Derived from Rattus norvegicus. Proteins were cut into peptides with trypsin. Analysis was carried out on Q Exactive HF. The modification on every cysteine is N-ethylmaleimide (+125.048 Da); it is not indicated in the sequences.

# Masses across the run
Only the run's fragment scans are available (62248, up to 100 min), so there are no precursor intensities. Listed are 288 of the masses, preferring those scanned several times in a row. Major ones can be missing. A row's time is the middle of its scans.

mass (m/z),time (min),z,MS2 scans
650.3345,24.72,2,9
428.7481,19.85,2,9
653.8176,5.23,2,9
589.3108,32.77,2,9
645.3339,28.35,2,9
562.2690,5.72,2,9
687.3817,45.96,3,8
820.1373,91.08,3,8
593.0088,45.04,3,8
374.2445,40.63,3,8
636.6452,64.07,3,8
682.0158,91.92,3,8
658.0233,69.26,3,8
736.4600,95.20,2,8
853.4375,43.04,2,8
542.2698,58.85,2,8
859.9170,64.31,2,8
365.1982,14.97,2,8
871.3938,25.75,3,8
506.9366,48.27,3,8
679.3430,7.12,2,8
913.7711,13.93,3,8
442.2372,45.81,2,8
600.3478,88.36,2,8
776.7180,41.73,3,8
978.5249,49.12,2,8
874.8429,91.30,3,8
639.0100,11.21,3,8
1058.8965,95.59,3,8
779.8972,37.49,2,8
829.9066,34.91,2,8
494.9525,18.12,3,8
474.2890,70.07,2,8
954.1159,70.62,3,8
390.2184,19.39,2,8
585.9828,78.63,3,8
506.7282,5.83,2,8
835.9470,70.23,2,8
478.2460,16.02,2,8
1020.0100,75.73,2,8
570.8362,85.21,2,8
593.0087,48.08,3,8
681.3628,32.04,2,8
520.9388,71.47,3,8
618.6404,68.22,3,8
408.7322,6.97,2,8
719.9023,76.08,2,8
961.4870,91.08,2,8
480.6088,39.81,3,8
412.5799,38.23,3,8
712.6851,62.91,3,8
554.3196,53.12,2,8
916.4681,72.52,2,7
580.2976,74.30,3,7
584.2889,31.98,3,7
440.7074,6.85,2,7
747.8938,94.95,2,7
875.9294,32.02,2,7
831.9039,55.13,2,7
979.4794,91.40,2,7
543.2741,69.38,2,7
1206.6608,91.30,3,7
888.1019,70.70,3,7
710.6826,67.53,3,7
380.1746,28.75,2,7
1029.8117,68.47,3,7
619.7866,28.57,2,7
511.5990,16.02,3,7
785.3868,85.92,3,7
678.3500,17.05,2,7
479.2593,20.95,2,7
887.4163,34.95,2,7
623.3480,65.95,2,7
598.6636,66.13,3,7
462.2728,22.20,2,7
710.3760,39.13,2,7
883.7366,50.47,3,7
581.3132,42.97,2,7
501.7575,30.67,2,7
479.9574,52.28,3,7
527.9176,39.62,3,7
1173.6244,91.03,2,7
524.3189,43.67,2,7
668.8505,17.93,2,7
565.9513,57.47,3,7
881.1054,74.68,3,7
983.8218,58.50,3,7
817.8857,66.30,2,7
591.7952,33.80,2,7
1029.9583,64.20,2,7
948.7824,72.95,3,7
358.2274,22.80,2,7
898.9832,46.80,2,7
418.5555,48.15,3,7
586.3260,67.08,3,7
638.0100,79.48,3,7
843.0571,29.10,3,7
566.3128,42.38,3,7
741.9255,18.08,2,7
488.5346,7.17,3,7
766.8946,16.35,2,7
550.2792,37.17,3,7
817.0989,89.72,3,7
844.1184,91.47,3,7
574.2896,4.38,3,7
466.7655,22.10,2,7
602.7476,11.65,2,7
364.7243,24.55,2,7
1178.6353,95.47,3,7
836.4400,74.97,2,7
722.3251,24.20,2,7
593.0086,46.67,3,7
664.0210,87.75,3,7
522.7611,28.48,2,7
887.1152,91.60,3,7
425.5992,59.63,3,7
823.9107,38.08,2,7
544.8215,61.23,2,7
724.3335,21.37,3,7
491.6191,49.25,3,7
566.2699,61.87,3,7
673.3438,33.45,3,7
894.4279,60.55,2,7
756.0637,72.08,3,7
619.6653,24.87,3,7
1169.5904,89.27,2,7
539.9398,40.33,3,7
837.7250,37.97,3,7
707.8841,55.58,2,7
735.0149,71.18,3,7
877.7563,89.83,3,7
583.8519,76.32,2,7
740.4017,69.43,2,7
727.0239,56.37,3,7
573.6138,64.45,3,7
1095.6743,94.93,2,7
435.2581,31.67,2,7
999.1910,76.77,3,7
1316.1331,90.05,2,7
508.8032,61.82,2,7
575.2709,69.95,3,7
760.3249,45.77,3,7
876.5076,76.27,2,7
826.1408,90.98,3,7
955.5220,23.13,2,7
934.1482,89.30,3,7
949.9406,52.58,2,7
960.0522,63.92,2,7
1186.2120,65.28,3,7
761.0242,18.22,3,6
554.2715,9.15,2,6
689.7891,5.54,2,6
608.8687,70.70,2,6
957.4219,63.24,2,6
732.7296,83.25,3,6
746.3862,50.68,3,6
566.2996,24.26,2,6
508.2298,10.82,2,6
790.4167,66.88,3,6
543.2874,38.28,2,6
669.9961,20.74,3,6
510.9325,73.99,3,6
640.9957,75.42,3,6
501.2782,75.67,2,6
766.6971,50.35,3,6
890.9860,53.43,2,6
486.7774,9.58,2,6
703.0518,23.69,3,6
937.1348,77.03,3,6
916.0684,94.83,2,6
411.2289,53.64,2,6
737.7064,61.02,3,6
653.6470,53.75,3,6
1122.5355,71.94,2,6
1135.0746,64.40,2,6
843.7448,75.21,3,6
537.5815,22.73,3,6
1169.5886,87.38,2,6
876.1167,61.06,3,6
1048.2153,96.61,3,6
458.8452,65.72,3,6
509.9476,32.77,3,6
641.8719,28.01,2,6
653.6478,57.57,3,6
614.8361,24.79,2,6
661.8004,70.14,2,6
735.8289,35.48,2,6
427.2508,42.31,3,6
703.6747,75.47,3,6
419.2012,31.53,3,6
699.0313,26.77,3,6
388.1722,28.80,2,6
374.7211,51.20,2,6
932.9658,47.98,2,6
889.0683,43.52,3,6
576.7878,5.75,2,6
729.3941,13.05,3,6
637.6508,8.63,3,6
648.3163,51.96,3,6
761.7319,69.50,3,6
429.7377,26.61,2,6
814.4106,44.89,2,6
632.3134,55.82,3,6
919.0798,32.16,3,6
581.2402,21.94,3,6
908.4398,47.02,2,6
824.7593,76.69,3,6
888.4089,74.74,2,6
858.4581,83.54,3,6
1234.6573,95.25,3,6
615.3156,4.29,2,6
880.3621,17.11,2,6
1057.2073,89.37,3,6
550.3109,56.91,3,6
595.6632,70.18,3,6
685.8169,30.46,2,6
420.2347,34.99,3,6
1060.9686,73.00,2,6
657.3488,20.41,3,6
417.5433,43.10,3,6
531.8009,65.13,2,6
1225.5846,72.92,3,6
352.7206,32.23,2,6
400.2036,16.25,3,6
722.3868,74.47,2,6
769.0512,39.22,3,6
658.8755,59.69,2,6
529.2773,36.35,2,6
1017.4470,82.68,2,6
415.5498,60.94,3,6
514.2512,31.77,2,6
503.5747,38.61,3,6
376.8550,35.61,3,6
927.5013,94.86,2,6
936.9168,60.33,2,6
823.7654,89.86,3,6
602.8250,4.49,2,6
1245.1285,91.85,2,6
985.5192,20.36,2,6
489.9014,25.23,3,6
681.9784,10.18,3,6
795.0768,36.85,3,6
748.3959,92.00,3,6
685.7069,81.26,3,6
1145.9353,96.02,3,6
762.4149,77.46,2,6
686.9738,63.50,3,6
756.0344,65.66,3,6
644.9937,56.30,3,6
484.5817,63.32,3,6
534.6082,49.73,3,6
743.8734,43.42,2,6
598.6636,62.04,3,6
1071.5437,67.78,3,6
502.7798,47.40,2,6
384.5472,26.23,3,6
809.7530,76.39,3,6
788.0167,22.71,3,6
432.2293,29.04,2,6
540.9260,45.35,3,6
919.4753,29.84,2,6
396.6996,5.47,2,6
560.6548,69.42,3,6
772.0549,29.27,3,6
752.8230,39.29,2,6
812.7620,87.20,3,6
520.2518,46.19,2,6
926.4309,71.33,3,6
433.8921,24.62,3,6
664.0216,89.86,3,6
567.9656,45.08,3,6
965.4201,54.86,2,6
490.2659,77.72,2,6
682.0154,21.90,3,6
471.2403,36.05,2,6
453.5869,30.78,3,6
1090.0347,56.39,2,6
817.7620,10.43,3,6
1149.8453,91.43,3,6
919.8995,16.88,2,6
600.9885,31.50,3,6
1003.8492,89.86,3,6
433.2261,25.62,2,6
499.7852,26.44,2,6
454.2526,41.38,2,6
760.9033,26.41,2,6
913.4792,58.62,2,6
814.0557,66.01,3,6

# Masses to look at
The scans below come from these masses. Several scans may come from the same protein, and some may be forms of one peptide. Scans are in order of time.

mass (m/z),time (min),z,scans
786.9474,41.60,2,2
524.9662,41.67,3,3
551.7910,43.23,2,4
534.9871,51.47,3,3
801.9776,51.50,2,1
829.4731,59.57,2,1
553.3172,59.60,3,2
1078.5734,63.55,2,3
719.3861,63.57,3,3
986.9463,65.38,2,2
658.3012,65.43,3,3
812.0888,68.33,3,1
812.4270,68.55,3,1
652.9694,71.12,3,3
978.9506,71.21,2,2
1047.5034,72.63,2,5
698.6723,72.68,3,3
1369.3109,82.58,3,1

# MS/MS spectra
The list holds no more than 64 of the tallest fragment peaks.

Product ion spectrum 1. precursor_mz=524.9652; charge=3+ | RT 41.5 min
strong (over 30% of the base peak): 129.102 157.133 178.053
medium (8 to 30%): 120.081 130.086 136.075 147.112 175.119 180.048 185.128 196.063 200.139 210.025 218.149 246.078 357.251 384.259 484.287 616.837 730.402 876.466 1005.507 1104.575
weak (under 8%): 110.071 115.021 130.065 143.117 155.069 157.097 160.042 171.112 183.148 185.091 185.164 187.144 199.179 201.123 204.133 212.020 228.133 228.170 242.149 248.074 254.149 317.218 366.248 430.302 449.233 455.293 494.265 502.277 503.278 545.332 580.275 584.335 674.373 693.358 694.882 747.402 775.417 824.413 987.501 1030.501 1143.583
Candidate sequences:
  LAGVKVETTEDLVAK: 0.99
Identified fragments:
y1: 147.11
y2: 218.15
y3: 317.22
y4: 430.30
y5: 545.33
y6: 674.37
y7: 775.42
y8: 876.47
y9: 1005.51
y10: 1104.58
y11^2: 616.84
y13^2: 694.88
y14^2: 730.40
b2: 185.13
b3: 242.15
b11: 1143.58
y1-H2O: 129.10
y1-NH3: 130.09
y2-H2O: 200.14
y2-NH3: 201.12
y9-H2O: 987.50
a2: 157.13
int AGV: 228.13
int GVKV: 384.26

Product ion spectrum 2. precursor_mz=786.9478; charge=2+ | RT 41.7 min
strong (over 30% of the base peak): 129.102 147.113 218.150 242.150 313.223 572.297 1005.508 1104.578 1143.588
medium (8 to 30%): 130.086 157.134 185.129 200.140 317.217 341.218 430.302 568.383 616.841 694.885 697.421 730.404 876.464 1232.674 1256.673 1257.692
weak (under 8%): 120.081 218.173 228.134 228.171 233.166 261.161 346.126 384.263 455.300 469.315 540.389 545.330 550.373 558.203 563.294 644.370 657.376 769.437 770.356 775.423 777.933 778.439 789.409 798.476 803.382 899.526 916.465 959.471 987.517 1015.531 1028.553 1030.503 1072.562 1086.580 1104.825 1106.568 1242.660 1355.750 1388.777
Same neutral mass as scan 1, in a different charge state and at about the same time. Shared peaks include that scan's y5, y7, y8, y9, y10, y11^2, y13^2 and y14^2.
Candidate sequences:
  LAGVKVETTEDLVAK: 0.99
Identified fragments:
y1: 147.11
y2: 218.15
y3: 317.22
y4: 430.30
y5: 545.33
y7: 775.42
y8: 876.46
y9: 1005.51
y10: 1104.58
y11: 1232.67
y11^2: 616.84
y13: 1388.78
y13^2: 694.89
y14^2: 730.40
b2: 185.13
b3: 242.15
b4: 341.22
b5: 469.32
b6: 568.38
b7: 697.42
b8: 798.48
b9: 899.53
b10: 1028.55
b11: 1143.59
b11^2: 572.30
b12: 1256.67
b13: 1355.75
y1-H2O: 129.10
y1-NH3: 130.09
y2-H2O: 200.14
y12-H2O^2: 657.38
b6-H2O: 550.37
b11-H2O^2: 563.29
a2: 157.13
a4: 313.22
a6: 540.39
precursor-H2O^2: 777.93
precursor-NH3^2: 778.44
int AGV: 228.13
int VK: 228.17
int TED: 346.13
int GVKV: 384.26

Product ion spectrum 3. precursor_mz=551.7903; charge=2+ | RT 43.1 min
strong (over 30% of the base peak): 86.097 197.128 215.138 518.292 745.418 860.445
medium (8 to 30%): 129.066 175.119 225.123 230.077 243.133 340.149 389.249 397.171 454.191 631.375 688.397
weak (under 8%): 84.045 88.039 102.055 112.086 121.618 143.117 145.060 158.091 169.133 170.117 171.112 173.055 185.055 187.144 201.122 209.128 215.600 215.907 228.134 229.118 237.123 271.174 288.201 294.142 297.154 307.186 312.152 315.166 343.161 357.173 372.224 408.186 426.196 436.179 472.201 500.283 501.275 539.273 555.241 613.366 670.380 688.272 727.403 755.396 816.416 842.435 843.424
Candidate sequences:
  EIDGGLETIR: 0.99
Identified fragments:
y1: 175.12
y2: 288.20
y3: 389.25
y4: 518.29
y5: 631.38
y6: 688.40
y7: 745.42
y8: 860.45
b2: 243.13
b5: 472.20
y1-NH3: 158.09
y2-NH3: 271.17
y3-NH3: 372.22
y4-H2O: 500.28
y5-H2O: 613.37
y5-H2O^2: 307.19
y6-H2O: 670.38
y7-H2O: 727.40
y8-H2O: 842.44
y8-NH3: 843.42
b2-H2O: 225.12
b3-H2O: 340.15
b4-H2O: 397.17
b5-H2O: 454.19
a1: 102.06
a2: 215.14
int GL-CO: 143.12
int DG-CO: 145.06
int GL: 171.11
int DG: 173.06
int ID-CO: 201.12
int GGL: 228.13
int ID: 229.12
int DGG: 230.08
int IDGG: 343.16
int GGLE: 357.17
Imm-E-H2O: 84.05
Imm-L/I: 86.10
Imm-D: 88.04
Imm-R-NH3: 112.09

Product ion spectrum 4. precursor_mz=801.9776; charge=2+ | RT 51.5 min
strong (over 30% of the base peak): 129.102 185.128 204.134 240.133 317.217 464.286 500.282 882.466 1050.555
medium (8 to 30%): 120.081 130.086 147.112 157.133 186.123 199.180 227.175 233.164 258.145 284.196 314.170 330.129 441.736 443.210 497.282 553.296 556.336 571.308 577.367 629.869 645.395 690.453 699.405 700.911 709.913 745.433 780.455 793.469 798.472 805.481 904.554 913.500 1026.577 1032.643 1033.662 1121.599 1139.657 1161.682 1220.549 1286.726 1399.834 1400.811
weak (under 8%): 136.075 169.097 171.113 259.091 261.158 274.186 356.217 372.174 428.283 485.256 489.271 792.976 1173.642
Candidate sequences:
  LAEKEKVDLLFLGK: 0.99
Identified fragments:
y1: 147.11
y2: 204.13
y3: 317.22
y4: 464.29
y5: 577.37
y6: 690.45
y7: 805.48
y8: 904.55
y9: 1032.64
y10: 1161.68
y11^2: 645.40
y12^2: 709.91
y13^2: 745.43
b2: 185.13
b3: 314.17
b5: 571.31
b6: 699.41
b7: 798.47
b8: 913.50
b9: 1026.58
b10: 1139.66
b11: 1286.73
y1-H2O: 129.10
y1-NH3: 130.09
y2-H2O: 186.12
y12-H2O: 1400.81
y12-H2O^2: 700.91
b5-H2O: 553.30
b7-H2O: 780.46
a2: 157.13
precursor-H2O^2: 792.98
precursor-NH3^2: 793.47
int LG: 171.11
int LL-CO: 199.18
int LL: 227.18
int LF-CO: 233.16
int EK-H2O: 240.13
int EK: 258.15
int LF: 261.16
int DLLF: 489.27
Imm-F: 120.08

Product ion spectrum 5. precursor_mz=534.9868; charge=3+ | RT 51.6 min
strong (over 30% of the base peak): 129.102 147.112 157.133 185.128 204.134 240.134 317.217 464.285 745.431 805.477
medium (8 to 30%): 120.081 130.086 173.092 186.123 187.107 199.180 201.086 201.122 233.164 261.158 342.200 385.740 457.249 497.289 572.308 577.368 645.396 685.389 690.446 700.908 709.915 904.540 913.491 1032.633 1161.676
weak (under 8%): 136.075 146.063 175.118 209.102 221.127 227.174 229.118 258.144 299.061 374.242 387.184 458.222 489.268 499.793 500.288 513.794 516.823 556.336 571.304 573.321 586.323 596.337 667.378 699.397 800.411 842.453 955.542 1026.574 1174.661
Same neutral mass as scan 4, in a different charge state and at about the same time. Shared peaks include that scan's y6, y7, y8, y9, y10, y11^2, y12^2 and y13^2.
Candidate sequences:
  LAEKEKVDLLFLGK: 0.99
Identified fragments:
y1: 147.11
y2: 204.13
y3: 317.22
y4: 464.29
y5: 577.37
y6: 690.45
y7: 805.48
y8: 904.54
y9: 1032.63
y9^2: 516.82
y10: 1161.68
y11^2: 645.40
y12^2: 709.92
y13^2: 745.43
y13^3: 497.29
b2: 185.13
b5: 571.30
b6: 699.40
b8: 913.49
b8^2: 457.25
b9: 1026.57
b9^2: 513.79
y1-H2O: 129.10
y1-NH3: 130.09
y2-H2O: 186.12
y2-NH3: 187.11
y12-H2O^2: 700.91
a2: 157.13
int AE-CO: 173.09
int LL-CO: 199.18
int AE: 201.09
int DL-CO: 201.12
int LL: 227.17
int DL: 229.12
int LF-CO: 233.16
int EK-H2O: 240.13
int EK: 258.14
int LF: 261.16
int DLL: 342.20
int LLF: 374.24
int EKE: 387.18
int AEKE: 458.22
int DLLF: 489.27
Imm-F: 120.08

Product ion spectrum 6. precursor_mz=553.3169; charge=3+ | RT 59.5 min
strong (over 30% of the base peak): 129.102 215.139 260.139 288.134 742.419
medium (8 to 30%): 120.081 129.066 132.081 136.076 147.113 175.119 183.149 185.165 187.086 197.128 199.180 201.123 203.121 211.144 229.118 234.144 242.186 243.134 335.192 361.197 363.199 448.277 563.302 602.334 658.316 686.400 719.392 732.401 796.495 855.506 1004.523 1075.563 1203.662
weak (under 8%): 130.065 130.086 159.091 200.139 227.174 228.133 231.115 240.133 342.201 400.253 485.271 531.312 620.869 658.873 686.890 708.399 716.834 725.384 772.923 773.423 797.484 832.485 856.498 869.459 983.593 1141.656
Candidate sequences:
  IEVIKAGDLGVDLTSK: 0.99
Identified fragments:
y1: 147.11
y2: 234.14
y3: 335.19
y4: 448.28
y5: 563.30
y7: 719.39
y10: 1004.52
y11: 1075.56
y12: 1203.66
y12^2: 602.33
y13^2: 658.87
y15^2: 772.92
b2: 243.13
b3: 342.20
y1-H2O: 129.10
y1-NH3: 130.09
a2: 215.14
y15^2 isotope: 773.42

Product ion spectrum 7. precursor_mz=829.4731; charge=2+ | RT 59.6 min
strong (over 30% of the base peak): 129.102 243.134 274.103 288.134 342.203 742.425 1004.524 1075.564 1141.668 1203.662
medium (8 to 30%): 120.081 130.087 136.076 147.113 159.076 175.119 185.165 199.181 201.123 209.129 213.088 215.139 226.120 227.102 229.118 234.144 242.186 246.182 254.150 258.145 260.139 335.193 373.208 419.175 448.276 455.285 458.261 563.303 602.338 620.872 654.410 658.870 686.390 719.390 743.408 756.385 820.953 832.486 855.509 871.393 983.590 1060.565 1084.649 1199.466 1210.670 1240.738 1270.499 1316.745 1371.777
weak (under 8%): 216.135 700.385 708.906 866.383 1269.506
The same neutral mass as scan 6, at another charge and at about the same time. Shared peaks include scan 6's y4, y5, y7, y10, y11, y12, y12^2 and y13^2.
Candidate sequences:
  IEVIKAGDLGVDLTSK: 0.99
Identified fragments:
y1: 147.11
y2: 234.14
y3: 335.19
y4: 448.28
y5: 563.30
y7: 719.39
y8: 832.49
y10: 1004.52
y11: 1075.56
y12: 1203.66
y12^2: 602.34
y13: 1316.75
y13^2: 658.87
b2: 243.13
b3: 342.20
b4: 455.29
b6: 654.41
b12: 1210.67
y1-H2O: 129.10
y1-NH3: 130.09
y2-H2O: 216.14
a2: 215.14
precursor-NH3^2: 820.95
int EV-CO: 201.12
int EV: 229.12
int IK: 242.19

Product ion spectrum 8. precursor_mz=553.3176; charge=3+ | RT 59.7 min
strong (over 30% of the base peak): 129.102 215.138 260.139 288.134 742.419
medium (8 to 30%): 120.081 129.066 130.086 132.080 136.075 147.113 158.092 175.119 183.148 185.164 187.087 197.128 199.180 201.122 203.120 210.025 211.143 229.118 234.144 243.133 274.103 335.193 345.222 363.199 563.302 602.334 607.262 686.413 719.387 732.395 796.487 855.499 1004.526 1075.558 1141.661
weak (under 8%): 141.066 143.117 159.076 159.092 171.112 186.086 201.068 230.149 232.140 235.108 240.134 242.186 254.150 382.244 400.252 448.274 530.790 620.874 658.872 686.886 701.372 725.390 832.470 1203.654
The same neutral mass as scan 7, in a different charge state and at about the same time. Shared peaks include scan 7's y5, y7, y8, y10, y11, y12, y12^2 and y13^2.
Candidate sequences:
  IEVIKAGDLGVDLTSK: 0.99
Identified fragments:
y1: 147.11
y2: 234.14
y3: 335.19
y4: 448.27
y5: 563.30
y7: 719.39
y8: 832.47
y10: 1004.53
y11: 1075.56
y12: 1203.65
y12^2: 602.33
y13^2: 658.87
b2: 243.13
y1-H2O: 129.10
y1-NH3: 130.09
y3-H2O^2: 159.09
y7-H2O: 701.37
a2: 215.14

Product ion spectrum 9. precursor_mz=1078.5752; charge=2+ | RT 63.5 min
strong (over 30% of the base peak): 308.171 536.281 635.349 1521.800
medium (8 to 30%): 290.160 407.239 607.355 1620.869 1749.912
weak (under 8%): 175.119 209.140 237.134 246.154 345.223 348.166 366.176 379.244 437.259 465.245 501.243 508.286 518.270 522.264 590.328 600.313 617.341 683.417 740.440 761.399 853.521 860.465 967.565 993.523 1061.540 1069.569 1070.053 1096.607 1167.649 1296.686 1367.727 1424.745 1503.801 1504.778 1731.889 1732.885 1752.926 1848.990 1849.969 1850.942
Candidate sequences:
  GIHVEVPGAEAENLGPLQVAR: 0.99
Identified fragments:
y1: 175.12
y2: 246.15
y3: 345.22
y6: 683.42
y7: 740.44
y8: 853.52
y9: 967.57
y10: 1096.61
y11: 1167.65
y12: 1296.69
y13: 1367.73
y14: 1424.75
y15: 1521.80
y15^2: 761.40
y16: 1620.87
y17: 1749.91
y18: 1848.99
y19^2: 993.52
b3: 308.17
b4: 407.24
b5: 536.28
b6: 635.35
b9: 860.47
y15-H2O: 1503.80
y15-NH3: 1504.78
y17-H2O: 1731.89
y17-NH3: 1732.89
b3-H2O: 290.16
b5-H2O: 518.27
b6-H2O: 617.34
a4: 379.24
a5: 508.29
a6: 607.36
precursor-H2O^2: 1069.57
precursor-NH3^2: 1070.05
int HV-CO: 209.14
int HV: 237.13
int HVE-H2O: 348.17
int HVE: 366.18
int HVEV: 465.25

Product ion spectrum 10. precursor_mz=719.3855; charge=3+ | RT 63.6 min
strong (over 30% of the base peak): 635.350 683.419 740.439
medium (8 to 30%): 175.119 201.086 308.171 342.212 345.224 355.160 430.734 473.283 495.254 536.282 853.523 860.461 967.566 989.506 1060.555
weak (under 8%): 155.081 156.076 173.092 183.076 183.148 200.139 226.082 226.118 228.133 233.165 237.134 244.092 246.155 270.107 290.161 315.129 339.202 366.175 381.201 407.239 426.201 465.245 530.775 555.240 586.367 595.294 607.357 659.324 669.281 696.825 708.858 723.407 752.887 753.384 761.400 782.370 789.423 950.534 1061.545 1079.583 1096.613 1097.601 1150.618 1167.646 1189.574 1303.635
The same neutral mass as scan 9, at another charge and at about the same time. Recurring here: scan 9's y3, y6, y7, y8, y9, y10, y11 and y15^2.
Candidate sequences:
  GIHVEVPGAEAENLGPLQVAR: 0.99
Identified fragments:
y1: 175.12
y2: 246.16
y3: 345.22
y4: 473.28
y5: 586.37
y6: 683.42
y6^2: 342.21
y7: 740.44
y8: 853.52
y9: 967.57
y10: 1096.61
y11: 1167.65
y15^2: 761.40
b3: 308.17
b4: 407.24
b5: 536.28
b6: 635.35
b8: 789.42
b9: 860.46
b9^2: 430.73
b10: 989.51
b10^2: 495.25
b11^2: 530.78
b12: 1189.57
b12^2: 595.29
b13: 1303.64
b14^2: 708.86
y7-NH3: 723.41
y9-NH3: 950.53
y10-NH3: 1079.58
y11-NH3: 1150.62
y15-NH3^2: 752.89
b3-H2O: 290.16
a6: 607.36
int PG: 155.08
int AE-CO: 173.09
int AE-H2O: 183.08
int NL-CO: 200.14
int AE: 201.09
int EN-H2O: 226.08
int PGA: 226.12
int NL: 228.13
int HV: 237.13
int EN: 244.09
int AEN: 315.13
int PLQ: 339.20
int PGAE: 355.16
int HVE: 366.18
int HVEV: 465.25
int PGAEAE: 555.24
y15-NH3^2 isotope: 753.38

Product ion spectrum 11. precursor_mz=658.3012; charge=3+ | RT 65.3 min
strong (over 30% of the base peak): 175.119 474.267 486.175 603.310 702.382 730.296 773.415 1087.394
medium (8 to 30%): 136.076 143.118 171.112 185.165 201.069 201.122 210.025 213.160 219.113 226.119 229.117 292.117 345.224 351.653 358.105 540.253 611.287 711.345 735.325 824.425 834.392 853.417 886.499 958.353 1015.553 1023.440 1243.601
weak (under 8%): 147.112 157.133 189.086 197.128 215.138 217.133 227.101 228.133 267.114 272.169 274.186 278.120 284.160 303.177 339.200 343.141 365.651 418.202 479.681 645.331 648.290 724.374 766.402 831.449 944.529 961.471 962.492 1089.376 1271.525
Candidate sequences:
  HSM[+15.9949]NPFCEIAVEEAVR: 0.99
Identified fragments:
y1: 175.12
y2: 274.19
y3: 345.22
y4: 474.27
y5: 603.31
y6: 702.38
y7: 773.42
y8: 886.50
y10: 1243.60
b4: 486.18
b5^2: 292.12
b6: 730.30
b6^2: 365.65
b7: 958.35
b7^2: 479.68
b8: 1087.39
b10: 1271.53
int AV-CO: 143.12
int AV: 171.11
int VE-CO: 201.12
int VE: 229.12
int CE: 358.11

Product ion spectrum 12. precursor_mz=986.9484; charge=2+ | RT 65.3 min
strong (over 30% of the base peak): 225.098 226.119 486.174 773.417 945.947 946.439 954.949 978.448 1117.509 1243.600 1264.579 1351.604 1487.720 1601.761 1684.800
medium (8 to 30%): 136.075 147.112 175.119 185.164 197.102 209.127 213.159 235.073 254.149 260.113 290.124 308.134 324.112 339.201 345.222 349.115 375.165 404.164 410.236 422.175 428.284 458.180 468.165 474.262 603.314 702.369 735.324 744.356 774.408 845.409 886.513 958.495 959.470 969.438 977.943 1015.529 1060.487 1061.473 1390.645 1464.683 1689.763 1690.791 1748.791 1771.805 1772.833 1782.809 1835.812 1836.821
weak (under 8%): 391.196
The same neutral mass as scan 11, at another charge and at about the same time. The peaks in common include scan 11's y1, y3, y4, y5, y6, y7, y8 and y10.
Candidate sequences:
  HSM[+15.9949]NPFCEIAVEEAVR: 0.99
Identified fragments:
y1: 175.12
y3: 345.22
y4: 474.26
y5: 603.31
y6: 702.37
y7: 773.42
y8: 886.51
y9: 1015.53
y10: 1243.60
y11: 1390.65
y12: 1487.72
y12^2: 744.36
y13: 1601.76
y14: 1748.79
y15: 1835.81
b2: 225.10
b4: 486.17
y14-CH4SO: 1684.80
b3-CH4SO: 308.13
b4-CH4SO: 422.18
b4-H2O: 468.17
a2: 197.10
a4: 458.18
precursor-CH4SO^2: 954.95
precursor-H2O^2: 977.94
precursor-NH3^2: 978.45
int SM[+15.9949]: 235.07
int SM[+15.9949]N: 349.12
y15 isotope: 1836.82

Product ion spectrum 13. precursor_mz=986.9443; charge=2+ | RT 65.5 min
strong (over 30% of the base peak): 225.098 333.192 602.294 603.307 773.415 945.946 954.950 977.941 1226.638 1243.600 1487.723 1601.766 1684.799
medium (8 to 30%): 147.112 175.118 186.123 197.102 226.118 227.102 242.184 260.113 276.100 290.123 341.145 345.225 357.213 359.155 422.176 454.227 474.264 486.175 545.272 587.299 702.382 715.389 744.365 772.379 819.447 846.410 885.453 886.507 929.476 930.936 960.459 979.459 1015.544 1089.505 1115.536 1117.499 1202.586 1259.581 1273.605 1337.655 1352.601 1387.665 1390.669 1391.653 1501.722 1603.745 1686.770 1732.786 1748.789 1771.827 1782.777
Same neutral mass as scan 11, at another charge and at about the same time. The peaks in common include scan 11's y1, y3, y4, y5, y6, y7, y8 and y10.
Candidate sequences:
  HSM[+15.9949]NPFCEIAVEEAVR: 0.99
Identified fragments:
y1: 175.12
y3: 345.23
y4: 474.26
y5: 603.31
y6: 702.38
y7: 773.42
y8: 886.51
y9: 1015.54
y10: 1243.60
y11: 1390.67
y12: 1487.72
y12^2: 744.37
y13: 1601.77
y14: 1748.79
b2: 225.10
b4: 486.18
y14-CH4SO: 1684.80
y15-CH4SO: 1771.83
b4-CH4SO: 422.18
a2: 197.10
precursor-CH4SO^2: 954.95
precursor-H2O^2: 977.94

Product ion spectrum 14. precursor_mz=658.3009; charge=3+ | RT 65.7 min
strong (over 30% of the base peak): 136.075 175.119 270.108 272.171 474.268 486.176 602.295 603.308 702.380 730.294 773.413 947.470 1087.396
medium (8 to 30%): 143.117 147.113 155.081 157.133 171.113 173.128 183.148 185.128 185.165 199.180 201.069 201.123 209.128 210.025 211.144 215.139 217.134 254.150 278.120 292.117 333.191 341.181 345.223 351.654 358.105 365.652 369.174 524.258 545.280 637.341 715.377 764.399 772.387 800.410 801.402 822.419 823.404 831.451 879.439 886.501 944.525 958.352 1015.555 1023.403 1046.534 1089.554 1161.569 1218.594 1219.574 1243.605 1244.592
Same precursor as scan 11 and at about the same time. Shared peaks include scan 11's y1, y3, y4, y5, y6, y7, y8 and y10.
Candidate sequences:
  HSM[+15.9949]NPFCEIAVEEAVR: 0.99
Identified fragments:
y1: 175.12
y3: 345.22
y4: 474.27
y5: 603.31
y6: 702.38
y7: 773.41
y8: 886.50
y10: 1243.61
b4: 486.18
b5^2: 292.12
b6: 730.29
b6^2: 365.65
b7: 958.35
b8: 1087.40
b8-CH4SO: 1023.40
int AV-CO: 143.12
int IA-CO: 157.13
int AV: 171.11
int IA: 185.13
int CE: 358.11

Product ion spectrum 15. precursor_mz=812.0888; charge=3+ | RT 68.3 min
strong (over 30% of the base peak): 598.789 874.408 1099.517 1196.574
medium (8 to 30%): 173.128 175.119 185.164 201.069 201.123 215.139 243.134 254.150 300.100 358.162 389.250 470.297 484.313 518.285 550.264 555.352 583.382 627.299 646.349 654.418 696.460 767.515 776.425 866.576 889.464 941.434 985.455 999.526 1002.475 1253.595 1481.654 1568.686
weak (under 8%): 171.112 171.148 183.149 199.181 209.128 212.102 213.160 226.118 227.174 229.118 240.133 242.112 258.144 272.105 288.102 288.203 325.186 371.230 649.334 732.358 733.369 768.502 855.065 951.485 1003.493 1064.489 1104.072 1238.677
Candidate sequences:
  LVKEIIAVSCGPPQCQETIR: 0.99
Identified fragments:
y1: 175.12
y2: 288.20
y3: 389.25
y5: 646.35
y6: 874.41
y7: 1002.48
y8: 1099.52
y8^2: 550.26
y9: 1196.57
y9^2: 598.79
y10: 1253.60
y10^2: 627.30
y11: 1481.65
y12: 1568.69
b2: 213.16
b4: 470.30
b5: 583.38
b6: 696.46
b8: 866.58
b11: 1238.68
a2: 185.16
int AV: 171.11
int II-CO: 199.18
int TI: 215.14
int PQ: 226.12
int II: 227.17
int KE-H2O: 240.13
int EI: 243.13
int KE: 258.14
int KEI: 371.23
int KEII: 484.31

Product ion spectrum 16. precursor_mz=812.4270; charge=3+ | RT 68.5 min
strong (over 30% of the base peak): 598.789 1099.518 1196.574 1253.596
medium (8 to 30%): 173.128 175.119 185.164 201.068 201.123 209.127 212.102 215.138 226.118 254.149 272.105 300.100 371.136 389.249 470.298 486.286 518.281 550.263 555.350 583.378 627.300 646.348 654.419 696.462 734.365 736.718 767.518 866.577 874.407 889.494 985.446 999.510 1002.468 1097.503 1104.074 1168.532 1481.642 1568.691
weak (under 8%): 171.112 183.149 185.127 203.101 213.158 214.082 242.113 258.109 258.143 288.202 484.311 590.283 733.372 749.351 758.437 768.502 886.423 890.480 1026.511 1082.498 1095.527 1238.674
Candidate sequences:
  LVKEIIAVSCGPPQCQETIR isolated at M+1: 0.99
Identified fragments:
y1: 175.12
y2: 288.20
y3: 389.25
y5: 646.35
y6: 874.41
y7: 1002.47
y8: 1099.52
y8^2: 550.26
y9: 1196.57
y9^2: 598.79
y10: 1253.60
y10^2: 627.30
y11: 1481.64
y12: 1568.69
b2: 213.16
b4: 470.30
b5: 583.38
b6: 696.46
b8: 866.58
b11: 1238.67
y7-NH3: 985.45
y8-NH3: 1082.50
y9-NH3^2: 590.28
a2: 185.16
int AV: 171.11
int IA: 185.13
int TI: 215.14
int PQ: 226.12
int QE: 258.11
int KE: 258.14
int KEII: 484.31

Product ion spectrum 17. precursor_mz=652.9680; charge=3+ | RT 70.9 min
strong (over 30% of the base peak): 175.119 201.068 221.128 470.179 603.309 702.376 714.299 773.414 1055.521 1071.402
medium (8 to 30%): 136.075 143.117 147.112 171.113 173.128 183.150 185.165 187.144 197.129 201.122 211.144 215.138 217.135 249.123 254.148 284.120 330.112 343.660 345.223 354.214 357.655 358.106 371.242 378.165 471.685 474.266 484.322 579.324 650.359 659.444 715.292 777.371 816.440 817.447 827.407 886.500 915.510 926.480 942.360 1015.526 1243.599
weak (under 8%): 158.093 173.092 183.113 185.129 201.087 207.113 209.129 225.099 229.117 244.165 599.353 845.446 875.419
Relative to scan 13, this peptide measures about 15.99 Da lighter. Recurring here: scan 13's y1, y3, y4, y5, y6, y7, y8 and y10. Shifted by that mass: scan 13's b4 to 470.18.
Candidate sequences:
  HSMNPFCEIAVEEAVR: 0.99
Identified fragments:
y1: 175.12
y3: 345.22
y4: 474.27
y5: 603.31
y6: 702.38
y7: 773.41
y8: 886.50
y10: 1243.60
b2: 225.10
b4: 470.18
b5^2: 284.12
b6: 714.30
b6^2: 357.66
b7: 942.36
b7^2: 471.69
b8: 1071.40
y1-NH3: 158.09
int AV-CO: 143.12
int AV: 171.11
int EA-CO: 173.09
int IA: 185.13
int EA: 201.09
int VE-CO: 201.12
int VE: 229.12
int CE-CO: 330.11
int CE: 358.11

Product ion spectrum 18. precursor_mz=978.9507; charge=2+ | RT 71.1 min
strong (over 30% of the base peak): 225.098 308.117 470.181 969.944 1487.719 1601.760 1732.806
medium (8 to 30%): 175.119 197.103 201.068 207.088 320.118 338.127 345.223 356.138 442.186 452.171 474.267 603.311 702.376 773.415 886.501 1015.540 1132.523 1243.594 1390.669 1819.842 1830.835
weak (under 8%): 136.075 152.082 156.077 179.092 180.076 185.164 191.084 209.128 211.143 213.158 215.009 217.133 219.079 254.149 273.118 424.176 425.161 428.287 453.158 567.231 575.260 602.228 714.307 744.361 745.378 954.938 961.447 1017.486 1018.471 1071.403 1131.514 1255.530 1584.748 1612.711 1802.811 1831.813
The same neutral mass as scan 17, at another charge and at about the same time. Recurring here: scan 17's y1, y3, y4, y5, y6, y7, y8 and y10.
Candidate sequences:
  HSMNPFCEIAVEEAVR: 0.99
Identified fragments:
y1: 175.12
y3: 345.22
y4: 474.27
y5: 603.31
y6: 702.38
y7: 773.42
y8: 886.50
y9: 1015.54
y10: 1243.59
y11: 1390.67
y12: 1487.72
y12^2: 744.36
y13: 1601.76
y14: 1732.81
y15: 1819.84
b2: 225.10
b3: 356.14
b4: 470.18
b5: 567.23
b6: 714.31
b8: 1071.40
b10: 1255.53
y13-NH3: 1584.75
y15-NH3: 1802.81
b2-H2O: 207.09
b3-H2O: 338.13
b4-H2O: 452.17
b4-NH3: 453.16
a2: 197.10
a4: 442.19
precursor-H2O^2: 969.94
int SM-CO: 191.08
int SM-H2O: 201.07
int SM: 219.08
int PFCE: 602.23

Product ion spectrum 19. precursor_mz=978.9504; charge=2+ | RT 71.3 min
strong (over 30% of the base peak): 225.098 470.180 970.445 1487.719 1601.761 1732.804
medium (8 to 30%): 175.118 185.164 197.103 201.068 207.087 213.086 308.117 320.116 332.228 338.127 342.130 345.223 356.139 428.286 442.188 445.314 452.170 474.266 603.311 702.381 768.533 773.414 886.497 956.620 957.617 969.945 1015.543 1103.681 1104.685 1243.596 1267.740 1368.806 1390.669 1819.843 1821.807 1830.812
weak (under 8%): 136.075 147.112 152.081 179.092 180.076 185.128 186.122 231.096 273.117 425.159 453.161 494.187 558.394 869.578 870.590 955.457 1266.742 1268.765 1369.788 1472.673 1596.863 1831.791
Same precursor as scan 18 and at about the same time. Recurring here: scan 18's y8, y9, y10, y11, y12, y13, y14 and y15.
Candidate sequences:
  HSMNPFCEIAVEEAVR: 0.99
Identified fragments:
y1: 175.12
y3: 345.22
y4: 474.27
y5: 603.31
y6: 702.38
y7: 773.41
y8: 886.50
y9: 1015.54
y10: 1243.60
y11: 1390.67
y12: 1487.72
y13: 1601.76
y14: 1732.80
y15: 1819.84
b2: 225.10
b3: 356.14
b4: 470.18
b2-H2O: 207.09
b3-H2O: 338.13
b4-H2O: 452.17
a2: 197.10
a4: 442.19
precursor-H2O^2: 969.95
precursor-NH3^2: 970.45
int IA: 185.13

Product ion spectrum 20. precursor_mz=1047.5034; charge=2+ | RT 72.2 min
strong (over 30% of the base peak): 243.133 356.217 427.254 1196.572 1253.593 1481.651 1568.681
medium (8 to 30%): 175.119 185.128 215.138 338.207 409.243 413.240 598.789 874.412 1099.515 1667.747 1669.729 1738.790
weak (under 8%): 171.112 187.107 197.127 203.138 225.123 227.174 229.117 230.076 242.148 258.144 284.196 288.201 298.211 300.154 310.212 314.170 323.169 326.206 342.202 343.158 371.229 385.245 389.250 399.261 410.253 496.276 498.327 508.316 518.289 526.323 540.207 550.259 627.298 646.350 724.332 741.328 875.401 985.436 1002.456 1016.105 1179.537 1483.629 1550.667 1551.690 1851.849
Against scan 15, this peptide measures about 340.25 Da lighter. Recurring here: that scan's y8, y8^2, y9, y9^2, y10, y10^2, y11 and y12. Moved by the same mass: that scan's b5 to 243.13 (b2 here), b6 to 356.22 (b3 here), b8 to 526.32 (b5 here).
Candidate sequences:
  EIIAVSCGPPQCQETIR: 0.99
Identified fragments:
y1: 175.12
y2: 288.20
y3: 389.25
y4: 518.29
y5: 646.35
y6: 874.41
y7: 1002.46
y8: 1099.52
y8^2: 550.26
y9: 1196.57
y9^2: 598.79
y10: 1253.59
y10^2: 627.30
y11: 1481.65
y11^2: 741.33
y12: 1568.68
y13: 1667.75
y14: 1738.79
b2: 243.13
b3: 356.22
b4: 427.25
b5: 526.32
y7-NH3: 985.44
y9-NH3: 1179.54
y12-H2O: 1550.67
b2-H2O: 225.12
b3-H2O: 338.21
b4-H2O: 409.24
b5-H2O: 508.32
a2: 215.14
a4: 399.26
a5: 498.33
int AV: 171.11
int IA: 185.13
int VS: 187.11
int II: 227.17
int AVS: 258.14
int IAV: 284.20
int IIA: 298.21
int PPQ: 323.17
int IAVS: 371.23

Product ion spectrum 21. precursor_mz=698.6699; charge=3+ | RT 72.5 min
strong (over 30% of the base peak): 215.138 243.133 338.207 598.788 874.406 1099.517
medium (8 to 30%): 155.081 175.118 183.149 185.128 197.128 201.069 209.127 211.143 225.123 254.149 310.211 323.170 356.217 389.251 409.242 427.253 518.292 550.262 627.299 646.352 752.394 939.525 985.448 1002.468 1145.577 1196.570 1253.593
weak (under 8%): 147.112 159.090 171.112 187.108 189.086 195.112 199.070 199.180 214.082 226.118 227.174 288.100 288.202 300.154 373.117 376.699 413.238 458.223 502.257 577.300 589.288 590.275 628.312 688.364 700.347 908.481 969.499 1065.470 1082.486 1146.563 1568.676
The same neutral mass as scan 20, in a different charge state and at about the same time. Recurring here: that scan's y7, y8, y8^2, y9, y9^2, y10, y10^2 and y12.
Candidate sequences:
  EIIAVSCGPPQCQETIR: 0.99
Identified fragments:
y1: 175.12
y2: 288.20
y3: 389.25
y4: 518.29
y5: 646.35
y6: 874.41
y7: 1002.47
y8: 1099.52
y8^2: 550.26
y9: 1196.57
y9^2: 598.79
y10: 1253.59
y10^2: 627.30
y12: 1568.68
b2: 243.13
b3: 356.22
b4: 427.25
y8-NH3: 1082.49
y9-NH3^2: 590.28
b2-H2O: 225.12
b3-H2O: 338.21
b4-H2O: 409.24
a2: 215.14
int GP: 155.08
int AV: 171.11
int IA: 185.13
int VS: 187.11
int PP: 195.11
int II-CO: 199.18
int PQ: 226.12
int II: 227.17
int PPQ: 323.17
int SCG: 373.12

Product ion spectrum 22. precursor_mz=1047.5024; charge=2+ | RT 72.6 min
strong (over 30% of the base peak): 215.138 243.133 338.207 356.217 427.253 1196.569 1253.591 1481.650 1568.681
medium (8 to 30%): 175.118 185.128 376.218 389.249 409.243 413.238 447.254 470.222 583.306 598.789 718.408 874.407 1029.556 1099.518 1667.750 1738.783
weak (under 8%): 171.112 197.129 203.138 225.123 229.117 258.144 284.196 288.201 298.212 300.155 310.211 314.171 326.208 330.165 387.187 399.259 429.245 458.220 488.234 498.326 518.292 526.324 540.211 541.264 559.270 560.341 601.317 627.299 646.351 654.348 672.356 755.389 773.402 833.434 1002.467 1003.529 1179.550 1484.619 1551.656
Same precursor as scan 20 and at about the same time. The peaks in common include scan 20's y9, y9^2, y10, y10^2, y11, y12, y13 and y14.
Candidate sequences:
  EIIAVSCGPPQCQETIR: 0.99
Identified fragments:
y1: 175.12
y2: 288.20
y3: 389.25
y4: 518.29
y5: 646.35
y6: 874.41
y7: 1002.47
y8: 1099.52
y9: 1196.57
y9^2: 598.79
y10: 1253.59
y10^2: 627.30
y11: 1481.65
y12: 1568.68
y13: 1667.75
y14: 1738.78
b2: 243.13
b3: 356.22
b4: 427.25
b5: 526.32
y9-NH3: 1179.55
y12-NH3: 1551.66
b2-H2O: 225.12
b3-H2O: 338.21
b4-H2O: 409.24
a2: 215.14
a4: 399.26
a5: 498.33
int AV: 171.11
int IA: 185.13
int AVS: 258.14
int IAV: 284.20
int IIA: 298.21

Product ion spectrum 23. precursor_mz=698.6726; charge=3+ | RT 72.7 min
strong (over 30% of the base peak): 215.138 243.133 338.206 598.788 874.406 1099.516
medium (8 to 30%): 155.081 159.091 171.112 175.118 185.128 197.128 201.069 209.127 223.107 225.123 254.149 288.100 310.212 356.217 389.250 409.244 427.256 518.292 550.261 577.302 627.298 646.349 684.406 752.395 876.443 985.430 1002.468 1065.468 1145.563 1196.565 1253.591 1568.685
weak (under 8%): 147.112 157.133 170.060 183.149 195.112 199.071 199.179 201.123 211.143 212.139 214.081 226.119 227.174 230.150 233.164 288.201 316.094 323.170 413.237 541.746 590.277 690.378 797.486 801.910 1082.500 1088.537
Same neutral mass as scan 20, at another charge and at about the same time. Shared peaks include scan 20's y7, y8, y8^2, y9, y9^2, y10, y10^2 and y12.
Candidate sequences:
  EIIAVSCGPPQCQETIR: 0.99
Identified fragments:
y1: 175.12
y2: 288.20
y3: 389.25
y4: 518.29
y5: 646.35
y6: 874.41
y7: 1002.47
y8: 1099.52
y8^2: 550.26
y9: 1196.57
y9^2: 598.79
y10: 1253.59
y10^2: 627.30
y12: 1568.69
b2: 243.13
b3: 356.22
b4: 427.26
y7-NH3: 985.43
y8-NH3: 1082.50
y8-NH3^2: 541.75
y9-NH3^2: 590.28
b2-H2O: 225.12
b3-H2O: 338.21
b4-H2O: 409.24
a2: 215.14
int GP: 155.08
int IA-CO: 157.13
int AV: 171.11
int IA: 185.13
int PP: 195.11
int II-CO: 199.18
int PQ: 226.12
int II: 227.17
int SC-CO: 288.10
int SC: 316.09
int PPQ: 323.17

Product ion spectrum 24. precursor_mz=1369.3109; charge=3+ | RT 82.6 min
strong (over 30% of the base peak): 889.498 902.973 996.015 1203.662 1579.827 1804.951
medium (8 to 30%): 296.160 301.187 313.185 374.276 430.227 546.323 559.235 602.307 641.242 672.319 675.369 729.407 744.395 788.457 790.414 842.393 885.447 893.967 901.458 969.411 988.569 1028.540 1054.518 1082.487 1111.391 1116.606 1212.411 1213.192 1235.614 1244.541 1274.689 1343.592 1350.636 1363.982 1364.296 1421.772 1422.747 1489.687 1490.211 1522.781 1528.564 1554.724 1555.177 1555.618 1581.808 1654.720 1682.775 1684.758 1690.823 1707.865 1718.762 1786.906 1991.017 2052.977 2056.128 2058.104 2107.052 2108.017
Candidate sequences:
  QAIDDDCNQTGQMTAGLLDWPQGTFASQVTLEGDKVK: 0.90
Identified fragments:
y3: 374.28
y5: 546.32
y6: 675.37
y7: 788.46
y8: 889.50
y9: 988.57
y10: 1116.61
y11: 1203.66
y12: 1274.69
y13: 1421.77
y15: 1579.83
y15^2: 790.41
y16: 1707.87
y17: 1804.95
y17^2: 902.97
y18: 1991.02
y18^2: 996.02
b3: 313.19
y17-H2O: 1786.91
y17-H2O^2: 893.97
b3-NH3: 296.16
b6-NH3: 641.24
b9-NH3: 1111.39
b13-NH3: 1528.56

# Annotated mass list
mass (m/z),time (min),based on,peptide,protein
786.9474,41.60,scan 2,LAGVKVETTEDLVAK,Etfb
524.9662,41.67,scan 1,LAGVKVETTEDLVAK,Etfb
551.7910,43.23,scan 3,EIDGGLETIR,Etfb
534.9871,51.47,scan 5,LAEKEKVDLLFLGK,Etfb
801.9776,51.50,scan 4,LAEKEKVDLLFLGK,Etfb
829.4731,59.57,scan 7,IEVIKAGDLGVDLTSK,Etfb
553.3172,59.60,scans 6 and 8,IEVIKAGDLGVDLTSK,Etfb
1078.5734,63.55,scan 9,GIHVEVPGAEAENLGPLQVAR,Etfb
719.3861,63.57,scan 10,GIHVEVPGAEAENLGPLQVAR,Etfb
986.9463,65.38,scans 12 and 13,HSM[+15.9949]NPFCEIAVEEAVR,Etfb
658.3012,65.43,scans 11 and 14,HSM[+15.9949]NPFCEIAVEEAVR,Etfb
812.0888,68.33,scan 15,LVKEIIAVSCGPPQCQETIR,Etfb
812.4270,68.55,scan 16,LVKEIIAVSCGPPQCQETIR isolated at M+1,Etfb
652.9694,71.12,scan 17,HSMNPFCEIAVEEAVR,Etfb
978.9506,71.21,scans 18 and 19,HSMNPFCEIAVEEAVR,Etfb
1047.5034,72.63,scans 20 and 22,EIIAVSCGPPQCQETIR,Etfb
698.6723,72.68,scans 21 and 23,EIIAVSCGPPQCQETIR,Etfb
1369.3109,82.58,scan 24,QAIDDDCNQTGQMTAGLLDWPQGTFASQVTLEGDKVK,Etfb

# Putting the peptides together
- Scans 1, 2, 3, 4, 5, 6, 7, 8, 9, 10, 11, 12, 13, 14, 15, 16, 17, 18, 19, 20, 21, 22, 23 and 24: 9 peptides of Electron transfer flavoprotein subunit beta (Etfb, Q68FU3). These scans cover residues 36-51, 57-76, 86-106, 111-161, 165-174, 206-221 and 234-248 of its 255 residues.